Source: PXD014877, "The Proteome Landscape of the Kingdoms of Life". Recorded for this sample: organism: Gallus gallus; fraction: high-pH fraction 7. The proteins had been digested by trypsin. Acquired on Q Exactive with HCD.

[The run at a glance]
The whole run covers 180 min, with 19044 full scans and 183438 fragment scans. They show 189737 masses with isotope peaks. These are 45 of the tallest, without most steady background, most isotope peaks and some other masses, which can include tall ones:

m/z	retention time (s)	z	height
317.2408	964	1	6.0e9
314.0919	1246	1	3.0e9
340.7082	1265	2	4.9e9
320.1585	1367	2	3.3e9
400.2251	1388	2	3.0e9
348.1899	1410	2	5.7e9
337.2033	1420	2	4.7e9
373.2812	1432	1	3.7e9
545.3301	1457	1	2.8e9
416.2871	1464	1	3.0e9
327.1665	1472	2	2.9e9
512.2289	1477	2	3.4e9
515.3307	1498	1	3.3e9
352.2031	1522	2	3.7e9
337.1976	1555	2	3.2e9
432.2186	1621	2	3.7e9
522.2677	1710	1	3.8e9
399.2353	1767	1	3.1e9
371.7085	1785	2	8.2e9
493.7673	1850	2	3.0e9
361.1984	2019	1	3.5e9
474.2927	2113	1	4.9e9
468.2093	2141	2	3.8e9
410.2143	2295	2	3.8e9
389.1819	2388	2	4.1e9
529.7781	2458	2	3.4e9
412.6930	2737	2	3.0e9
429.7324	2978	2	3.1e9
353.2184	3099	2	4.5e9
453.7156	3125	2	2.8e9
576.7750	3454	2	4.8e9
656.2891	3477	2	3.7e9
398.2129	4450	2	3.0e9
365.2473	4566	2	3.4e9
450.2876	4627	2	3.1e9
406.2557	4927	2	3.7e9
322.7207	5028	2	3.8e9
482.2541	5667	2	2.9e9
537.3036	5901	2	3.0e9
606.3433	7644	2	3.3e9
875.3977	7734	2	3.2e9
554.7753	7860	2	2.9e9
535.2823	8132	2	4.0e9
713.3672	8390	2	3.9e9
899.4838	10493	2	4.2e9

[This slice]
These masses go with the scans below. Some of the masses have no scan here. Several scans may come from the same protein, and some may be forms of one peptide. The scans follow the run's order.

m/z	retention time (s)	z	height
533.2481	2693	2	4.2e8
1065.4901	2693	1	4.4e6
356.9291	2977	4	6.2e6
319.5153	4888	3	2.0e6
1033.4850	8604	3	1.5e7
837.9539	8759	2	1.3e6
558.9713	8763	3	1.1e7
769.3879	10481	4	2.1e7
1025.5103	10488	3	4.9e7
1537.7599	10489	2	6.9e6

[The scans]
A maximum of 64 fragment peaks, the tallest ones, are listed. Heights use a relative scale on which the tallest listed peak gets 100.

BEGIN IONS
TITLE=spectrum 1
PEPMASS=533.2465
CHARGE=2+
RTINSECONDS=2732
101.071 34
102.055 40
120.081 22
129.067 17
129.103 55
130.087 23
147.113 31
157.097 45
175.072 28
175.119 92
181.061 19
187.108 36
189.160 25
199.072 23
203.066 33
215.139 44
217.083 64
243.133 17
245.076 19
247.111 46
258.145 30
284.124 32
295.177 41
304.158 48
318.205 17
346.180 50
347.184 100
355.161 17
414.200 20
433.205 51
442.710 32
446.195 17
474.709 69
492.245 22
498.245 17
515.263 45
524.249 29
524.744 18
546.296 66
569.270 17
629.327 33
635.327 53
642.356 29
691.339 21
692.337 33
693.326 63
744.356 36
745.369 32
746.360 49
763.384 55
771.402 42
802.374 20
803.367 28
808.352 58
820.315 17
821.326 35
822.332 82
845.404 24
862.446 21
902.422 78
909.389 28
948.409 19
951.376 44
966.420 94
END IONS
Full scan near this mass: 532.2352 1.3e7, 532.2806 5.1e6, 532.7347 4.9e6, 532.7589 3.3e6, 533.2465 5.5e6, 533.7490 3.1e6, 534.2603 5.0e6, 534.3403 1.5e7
Assignment: VGTDM[Oxidation]LEER
Confidence: almost certain
Source protein: Elongation factor 1-beta (EEF1B2, A0A8V0ZZR6)
Peak identities: [(175.119, "y1+ +R"), (433.205, "y3+ +EE"), (693.326, "y5+ +M[Oxidation]L"), (808.352, "y6+ +D"), (966.420, "y8+ +GT"), (157.097, "b2+ +VG"), (258.145, "b3+ +T"), (629.327, "y5-CH4SO+"), (744.356, "y6-CH4SO+"), (845.404, "y7-CH4SO+"), (446.195, "y7-H2O++"), (902.422, "y8-CH4SO+"), (948.409, "y8-H2O+"), (474.709, "y8-H2O++"), (355.161, "b4-H2O+"), (129.103, "a2+"), (102.055, "imm(E)")]

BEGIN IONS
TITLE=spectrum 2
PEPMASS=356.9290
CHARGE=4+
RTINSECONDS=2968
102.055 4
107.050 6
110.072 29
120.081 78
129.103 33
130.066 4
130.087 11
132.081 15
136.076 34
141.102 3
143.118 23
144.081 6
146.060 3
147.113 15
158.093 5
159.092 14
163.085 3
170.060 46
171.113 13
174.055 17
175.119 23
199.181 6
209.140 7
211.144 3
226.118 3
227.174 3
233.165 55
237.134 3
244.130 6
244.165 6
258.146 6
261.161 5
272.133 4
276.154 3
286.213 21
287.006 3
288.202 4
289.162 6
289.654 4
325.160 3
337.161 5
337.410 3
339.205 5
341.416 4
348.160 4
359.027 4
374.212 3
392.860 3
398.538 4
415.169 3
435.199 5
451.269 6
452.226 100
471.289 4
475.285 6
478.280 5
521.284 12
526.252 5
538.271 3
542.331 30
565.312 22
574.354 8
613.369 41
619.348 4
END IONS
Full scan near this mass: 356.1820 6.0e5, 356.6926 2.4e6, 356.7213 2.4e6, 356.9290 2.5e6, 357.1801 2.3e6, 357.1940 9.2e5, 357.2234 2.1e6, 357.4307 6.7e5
Assignment: WYNHIK[Carbamidomethyl]SYEK
Confidence: less likely
Lower-ranked matches: WYNH[Carbamidomethyl]IKSYEK, less likely
Source protein: Elongation factor 1-beta (EEF1B2, A0A8V0ZZR6) (or a close relative), if the peptide is right
Peak identities for the leading candidate: [(147.113, "y1+ +K"), (276.154, "y2+ +E"), (526.252, "y4+ +SY"), (538.271, "y8++"), (129.103, "y1-H2O+"), (130.087, "y1-NH3+"), (258.146, "y2-H2O+"), (130.066, "y2-NH3++"), (102.055, "imm(E)"), (110.072, "imm(H)"), (136.076, "imm(Y)"), (159.092, "imm(W)")]

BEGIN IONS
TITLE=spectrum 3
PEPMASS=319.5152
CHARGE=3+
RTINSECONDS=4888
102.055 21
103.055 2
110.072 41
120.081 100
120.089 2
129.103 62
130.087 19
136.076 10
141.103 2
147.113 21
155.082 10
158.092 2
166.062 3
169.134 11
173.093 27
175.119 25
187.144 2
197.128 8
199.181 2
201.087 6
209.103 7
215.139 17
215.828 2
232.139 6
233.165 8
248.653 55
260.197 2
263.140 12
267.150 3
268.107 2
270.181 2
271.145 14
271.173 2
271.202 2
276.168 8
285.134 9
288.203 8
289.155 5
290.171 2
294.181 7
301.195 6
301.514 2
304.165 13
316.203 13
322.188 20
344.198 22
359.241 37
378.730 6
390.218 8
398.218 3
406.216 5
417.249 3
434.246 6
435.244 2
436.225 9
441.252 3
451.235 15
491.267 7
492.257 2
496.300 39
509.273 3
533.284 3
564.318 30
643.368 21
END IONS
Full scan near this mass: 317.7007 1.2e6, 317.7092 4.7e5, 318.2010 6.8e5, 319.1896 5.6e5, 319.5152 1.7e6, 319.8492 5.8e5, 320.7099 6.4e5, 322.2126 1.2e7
Assignment: AELFHALR
Confidence: almost certain
Source protein: Elongation factor 1-beta (EEF1B2, A0A8V0ZZR6)
Peak identities: [(175.119, "y1+ +R"), (288.203, "y2+ +L"), (359.241, "y3+ +A"), (496.300, "y4+ +H"), (248.653, "y4++"), (643.368, "y5+ +F"), (322.188, "y5++"), (378.730, "y6++ +L"), (201.087, "b2+ +AE"), (158.092, "y1-NH3+"), (434.246, "y7-H2O++"), (173.093, "a2+"), (209.103, "int. HA"), (285.134, "int. FH"), (398.218, "int. LFH"), (102.055, "imm(E)"), (110.072, "imm(H)"), (120.081, "imm(F)")]

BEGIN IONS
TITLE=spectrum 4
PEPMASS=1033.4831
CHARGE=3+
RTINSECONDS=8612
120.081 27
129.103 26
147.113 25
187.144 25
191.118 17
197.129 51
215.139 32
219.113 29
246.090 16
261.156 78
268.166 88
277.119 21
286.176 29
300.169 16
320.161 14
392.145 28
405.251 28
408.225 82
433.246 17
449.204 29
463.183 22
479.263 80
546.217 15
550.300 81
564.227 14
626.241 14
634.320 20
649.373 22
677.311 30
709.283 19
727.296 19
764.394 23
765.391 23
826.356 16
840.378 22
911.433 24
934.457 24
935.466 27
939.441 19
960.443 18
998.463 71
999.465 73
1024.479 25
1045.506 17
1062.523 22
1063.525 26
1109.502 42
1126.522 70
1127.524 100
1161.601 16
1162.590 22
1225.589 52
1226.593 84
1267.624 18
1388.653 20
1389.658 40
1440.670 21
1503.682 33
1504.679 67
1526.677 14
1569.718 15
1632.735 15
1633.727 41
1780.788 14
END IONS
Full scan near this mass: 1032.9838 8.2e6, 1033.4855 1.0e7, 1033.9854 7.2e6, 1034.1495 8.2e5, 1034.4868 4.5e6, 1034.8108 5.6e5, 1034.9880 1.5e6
Assignment: VGTDMLEERITAFEDYVQSM[Oxidation]DVAAFNK with an M+3 precursor
Confidence: almost certain
Source protein: Elongation factor 1-beta (EEF1B2, A0A8V0ZZR6)
Peak identities: [(147.113, "y1+ +K"), (261.156, "y2+ +N"), (408.225, "y3+ +F"), (479.263, "y4+ +A"), (550.300, "y5+ +A"), (649.373, "y6+ +V"), (764.394, "y7+ +D"), (911.433, "y8+ +M[Oxidation]"), (998.463, "y9+ +S"), (1126.522, "y10+ +Q"), (1225.589, "y11+ +V"), (1388.653, "y12+ +Y"), (1503.682, "y13+ +D"), (1632.735, "y14+ +E"), (999.465, "y26+++"), (1062.523, "y10-CH4SO+"), (1109.502, "y10-NH3+"), (1024.479, "y18-NH3++"), (129.103, "a2+"), (187.144, "int. IT-CO"), (191.118, "int. AF-CO"), (197.129, "int. IT-H2O"), (215.139, "int. IT"), (219.113, "int. AF"), (268.166, "int. ITA-H2O"), (277.119, "int. FE"), (286.176, "int. ITA"), (320.161, "int. TAF"), (392.145, "int. FED"), (433.246, "int. ITAF"), (449.204, "int. TAFE"), (463.183, "int. AFED"), (120.081, "imm(F)"), (1063.525, "y10-CH4SO+ 13C"), (1127.524, "y10+ 13C"), (1226.593, "y11+ 13C"), (1389.658, "y12+ 13C"), (1504.679, "y13+ 13C"), (1633.727, "y14+ 13C")]

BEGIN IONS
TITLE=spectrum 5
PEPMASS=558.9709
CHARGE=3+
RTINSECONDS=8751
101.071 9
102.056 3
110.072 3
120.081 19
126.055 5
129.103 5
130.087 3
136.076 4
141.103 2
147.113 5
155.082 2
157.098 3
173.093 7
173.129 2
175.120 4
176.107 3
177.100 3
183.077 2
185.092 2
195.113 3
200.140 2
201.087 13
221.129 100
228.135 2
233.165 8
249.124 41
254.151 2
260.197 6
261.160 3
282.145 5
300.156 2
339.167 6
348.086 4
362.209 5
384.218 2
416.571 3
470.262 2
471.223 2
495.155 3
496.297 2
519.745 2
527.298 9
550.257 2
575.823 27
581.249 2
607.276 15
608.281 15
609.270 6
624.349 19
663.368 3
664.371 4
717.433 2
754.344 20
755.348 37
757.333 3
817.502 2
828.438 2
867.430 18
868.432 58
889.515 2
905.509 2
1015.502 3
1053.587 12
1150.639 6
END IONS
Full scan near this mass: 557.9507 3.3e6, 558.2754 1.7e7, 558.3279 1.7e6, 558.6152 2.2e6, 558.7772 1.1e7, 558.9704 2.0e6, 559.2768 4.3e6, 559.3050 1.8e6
Assignment: EAVGAPPPAELFHALR
Confidence: highly likely
Source protein: Elongation factor 1-beta (EEF1B2, A0A8V0ZZR6)
Peak identities: [(175.120, "y1+ +R"), (496.297, "y4+ +HAL"), (1053.587, "y9+"), (527.298, "y9++"), (1150.639, "y10+ +P"), (575.823, "y10++"), (624.349, "y11++ +P"), (201.087, "b2+ +EA"), (300.156, "b3+ +V"), (183.077, "b2-H2O+"), (282.145, "b3-H2O+"), (339.167, "b4-H2O+"), (102.056, "a1+"), (173.093, "a2+"), (228.135, "int. AVG"), (110.072, "imm(H)"), (120.081, "imm(F)")]

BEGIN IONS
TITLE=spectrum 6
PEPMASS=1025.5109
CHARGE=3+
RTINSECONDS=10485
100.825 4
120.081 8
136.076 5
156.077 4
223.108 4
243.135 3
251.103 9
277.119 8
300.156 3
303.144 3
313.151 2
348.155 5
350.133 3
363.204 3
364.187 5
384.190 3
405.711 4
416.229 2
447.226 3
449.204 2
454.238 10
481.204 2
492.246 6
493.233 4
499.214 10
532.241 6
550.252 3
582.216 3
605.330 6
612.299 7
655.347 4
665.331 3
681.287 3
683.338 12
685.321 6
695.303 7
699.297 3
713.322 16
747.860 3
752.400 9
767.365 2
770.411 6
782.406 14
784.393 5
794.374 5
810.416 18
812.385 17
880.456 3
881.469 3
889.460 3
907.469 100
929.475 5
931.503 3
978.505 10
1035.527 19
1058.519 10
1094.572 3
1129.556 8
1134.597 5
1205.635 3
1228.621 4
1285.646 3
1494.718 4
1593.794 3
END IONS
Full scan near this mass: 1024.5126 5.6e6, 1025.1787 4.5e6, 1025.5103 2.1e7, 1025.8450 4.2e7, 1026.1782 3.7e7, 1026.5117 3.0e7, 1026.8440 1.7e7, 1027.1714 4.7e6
Assignment: SYIEGYVPSQADIAVFEAVGAPPPAELFH
Confidence: almost certain
Source protein: Elongation factor 1-beta (EEF1B2, A0A8V0ZZR6)
Peak identities: [(156.077, "y1+ +H"), (303.144, "y2+ +F"), (416.229, "y3+ +L"), (810.416, "y7+"), (405.711, "y7++"), (907.469, "y8+ +P"), (454.238, "y8++"), (978.505, "y9+ +A"), (1035.527, "y10+ +G"), (1134.597, "y11+ +V"), (1205.635, "y12+ +A"), (251.103, "b2+ +SY"), (364.187, "b3+ +I"), (493.233, "b4+ +E"), (550.252, "b5+ +G"), (713.322, "b6+ +Y"), (812.385, "b7+ +V"), (1494.718, "b14+"), (1593.794, "b15+ +V"), (889.460, "y8-H2O+"), (532.241, "b5-H2O+"), (695.303, "b6-H2O+"), (794.374, "b7-H2O+"), (223.108, "a2+"), (685.321, "a6+"), (784.393, "a7+"), (243.135, "int. IE"), (277.119, "int. FE"), (300.156, "int. IEG"), (313.151, "int. PSQ"), (348.155, "int. FEA"), (350.133, "int. EGY"), (363.204, "int. APPP"), (384.190, "int. PSQA"), (447.226, "int. YVPS"), (449.204, "int. EGYV"), (492.246, "int. PPPAE"), (499.214, "int. PSQAD"), (605.330, "int. PPPAEL"), (612.299, "int. PSQADI"), (655.347, "int. PPAELF"), (120.081, "imm(F)"), (136.076, "imm(Y)")]

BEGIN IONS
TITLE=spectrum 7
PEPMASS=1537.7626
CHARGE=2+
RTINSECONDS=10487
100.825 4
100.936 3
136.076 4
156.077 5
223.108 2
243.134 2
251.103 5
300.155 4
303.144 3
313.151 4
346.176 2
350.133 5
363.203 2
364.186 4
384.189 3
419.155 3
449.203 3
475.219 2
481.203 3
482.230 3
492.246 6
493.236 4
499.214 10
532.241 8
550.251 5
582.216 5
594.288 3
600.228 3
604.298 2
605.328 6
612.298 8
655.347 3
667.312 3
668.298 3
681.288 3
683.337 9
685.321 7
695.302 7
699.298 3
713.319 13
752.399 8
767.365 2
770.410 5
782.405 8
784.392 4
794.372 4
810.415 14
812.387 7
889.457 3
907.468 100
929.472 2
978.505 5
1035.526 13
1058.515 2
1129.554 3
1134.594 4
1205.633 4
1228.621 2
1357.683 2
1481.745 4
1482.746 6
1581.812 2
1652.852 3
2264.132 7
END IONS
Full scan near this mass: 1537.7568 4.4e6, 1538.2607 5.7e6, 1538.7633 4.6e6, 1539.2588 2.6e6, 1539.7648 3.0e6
The same neutral mass as scan 6, at another charge and at about the same time. The peaks in common include scan 6's y1+, y2+, y7+, y8+, y9+, y10+, y11+ and y12+.
Assignment: SYIEGYVPSQADIAVFEAVGAPPPAELFH
Confidence: almost certain
Source protein: Elongation factor 1-beta (EEF1B2, A0A8V0ZZR6)
Peak identities: [(156.077, "y1+ +H"), (303.144, "y2+ +F"), (810.415, "y7+"), (907.468, "y8+ +P"), (978.505, "y9+ +A"), (1035.526, "y10+ +G"), (1134.594, "y11+ +V"), (1205.633, "y12+ +A"), (1481.745, "y14+ +FE"), (251.103, "b2+ +SY"), (364.186, "b3+ +I"), (550.251, "b5+ +EG"), (713.319, "b6+ +Y"), (812.387, "b7+ +V"), (889.457, "y8-H2O+"), (346.176, "b3-H2O+"), (475.219, "b4-H2O+"), (532.241, "b5-H2O+"), (695.302, "b6-H2O+"), (794.372, "b7-H2O+"), (223.108, "a2+"), (685.321, "a6+"), (784.392, "a7+"), (243.134, "int. IE"), (300.155, "int. IEG"), (313.151, "int. PSQ"), (350.133, "int. EGY"), (363.203, "int. APPP"), (384.189, "int. PSQA"), (449.203, "int. EGYV"), (492.246, "int. PPPAE"), (499.214, "int. PSQAD"), (605.328, "int. PPPAEL"), (612.298, "int. PSQADI"), (655.347, "int. PPAELF"), (136.076, "imm(Y)"), (1482.746, "y14+ 13C")]

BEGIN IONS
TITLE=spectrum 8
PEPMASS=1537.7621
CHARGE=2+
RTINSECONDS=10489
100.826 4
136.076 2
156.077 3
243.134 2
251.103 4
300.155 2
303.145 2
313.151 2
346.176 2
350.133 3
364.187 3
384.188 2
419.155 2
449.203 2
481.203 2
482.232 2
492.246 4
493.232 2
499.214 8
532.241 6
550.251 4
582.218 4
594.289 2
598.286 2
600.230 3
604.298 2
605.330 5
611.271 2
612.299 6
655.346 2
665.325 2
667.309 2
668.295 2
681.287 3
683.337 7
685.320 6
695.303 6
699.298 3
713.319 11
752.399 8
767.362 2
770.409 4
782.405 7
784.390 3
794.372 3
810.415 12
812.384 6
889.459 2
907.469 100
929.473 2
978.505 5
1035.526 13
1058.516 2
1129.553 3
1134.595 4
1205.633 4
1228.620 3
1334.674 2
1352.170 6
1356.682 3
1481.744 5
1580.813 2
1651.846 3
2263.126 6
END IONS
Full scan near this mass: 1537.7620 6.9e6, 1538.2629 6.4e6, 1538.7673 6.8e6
Same precursor as scan 7 and at about the same time. Recurring here: that scan's y2+, y7+, y8+, y9+, y10+, y11+, y12+ and y14+.
Assignment: SYIEGYVPSQADIAVFEAVGAPPPAELFH
Confidence: almost certain
Source protein: Elongation factor 1-beta (EEF1B2, A0A8V0ZZR6)
Peak identities: [(156.077, "y1+ +H"), (303.145, "y2+ +F"), (810.415, "y7+"), (907.469, "y8+ +P"), (978.505, "y9+ +A"), (1035.526, "y10+ +G"), (1134.595, "y11+ +V"), (1205.633, "y12+ +A"), (1334.674, "y13+ +E"), (1481.744, "y14+ +F"), (1580.813, "y15+ +V"), (1651.846, "y16+ +A"), (2263.126, "y22+"), (251.103, "b2+ +SY"), (364.187, "b3+ +I"), (493.232, "b4+ +E"), (550.251, "b5+ +G"), (713.319, "b6+ +Y"), (812.384, "b7+ +V"), (889.459, "y8-H2O+"), (346.176, "b3-H2O+"), (532.241, "b5-H2O+"), (695.303, "b6-H2O+"), (794.372, "b7-H2O+"), (685.320, "a6+"), (784.390, "a7+"), (243.134, "int. IE"), (300.155, "int. IEG"), (313.151, "int. PSQ"), (350.133, "int. EGY"), (384.188, "int. PSQA"), (449.203, "int. EGYV"), (492.246, "int. PPPAE"), (499.214, "int. PSQAD"), (605.330, "int. PPPAEL"), (612.299, "int. PSQADI"), (655.346, "int. PPAELF"), (136.076, "imm(Y)")]

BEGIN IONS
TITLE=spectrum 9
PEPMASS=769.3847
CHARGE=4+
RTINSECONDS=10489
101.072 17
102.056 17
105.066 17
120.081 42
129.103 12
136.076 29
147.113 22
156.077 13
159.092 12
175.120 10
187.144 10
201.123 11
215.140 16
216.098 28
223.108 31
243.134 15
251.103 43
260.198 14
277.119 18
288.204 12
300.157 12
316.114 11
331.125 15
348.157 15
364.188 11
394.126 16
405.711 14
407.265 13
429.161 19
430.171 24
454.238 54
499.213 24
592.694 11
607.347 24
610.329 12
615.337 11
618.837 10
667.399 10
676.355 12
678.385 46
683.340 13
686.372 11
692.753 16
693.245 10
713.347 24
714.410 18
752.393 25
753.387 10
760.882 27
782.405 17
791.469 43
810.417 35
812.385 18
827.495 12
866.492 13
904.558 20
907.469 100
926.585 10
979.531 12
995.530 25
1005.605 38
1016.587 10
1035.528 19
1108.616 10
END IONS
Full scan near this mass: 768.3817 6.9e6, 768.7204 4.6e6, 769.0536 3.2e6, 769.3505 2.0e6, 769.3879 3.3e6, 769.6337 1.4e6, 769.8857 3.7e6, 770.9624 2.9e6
The same neutral mass as scan 8, in a different charge state and at about the same time. Shared peaks include scan 8's b2+, b3+, b7+, y1+, y7+, y8+ and y10+.
Assignment: SYIEGYVPSQADIAVFEAVGAPPPAELFH
Confidence: highly likely
Source protein: Elongation factor 1-beta (EEF1B2, A0A8V0ZZR6)
Peak identities: [(156.077, "y1+ +H"), (810.417, "y7+"), (405.711, "y7++"), (907.469, "y8+ +P"), (454.238, "y8++"), (1035.528, "y10+ +GA"), (251.103, "b2+ +SY"), (364.188, "b3+ +I"), (812.385, "b7+"), (223.108, "a2+"), (300.157, "int. IEG"), (348.157, "int. FEA"), (499.213, "int. PSQAD"), (101.072, "imm(Q)"), (102.056, "imm(E)"), (120.081, "imm(F)"), (136.076, "imm(Y)")]

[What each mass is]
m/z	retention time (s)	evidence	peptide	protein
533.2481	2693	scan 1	VGTDM[Oxidation]LEER	EEF1B2
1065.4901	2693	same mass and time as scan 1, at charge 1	VGTDM[Oxidation]LEER	EEF1B2
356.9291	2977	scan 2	WYNHIK[Carbamidomethyl]SYEK (only a guess)	EEF1B2 (or a close relative), if the peptide is right
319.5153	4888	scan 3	AELFHALR	EEF1B2
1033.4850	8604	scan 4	VGTDMLEERITAFEDYVQSM[Oxidation]DVAAFNK with an M+3 precursor	EEF1B2
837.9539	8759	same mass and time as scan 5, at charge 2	EAVGAPPPAELFHALR	EEF1B2
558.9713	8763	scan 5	EAVGAPPPAELFHALR	EEF1B2
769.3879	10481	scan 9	SYIEGYVPSQADIAVFEAVGAPPPAELFH	EEF1B2
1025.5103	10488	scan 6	SYIEGYVPSQADIAVFEAVGAPPPAELFH	EEF1B2
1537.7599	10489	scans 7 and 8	SYIEGYVPSQADIAVFEAVGAPPPAELFH	EEF1B2

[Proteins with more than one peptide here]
- Scans 1, 3, 4, 5, 6, 7, 8 and 9: 5 peptides of Elongation factor 1-beta (EEF1B2, A0A8V0ZZR6). These scans cover residues 23-54 and 197-223 of its 227 residues. Scan 2 may belong here too.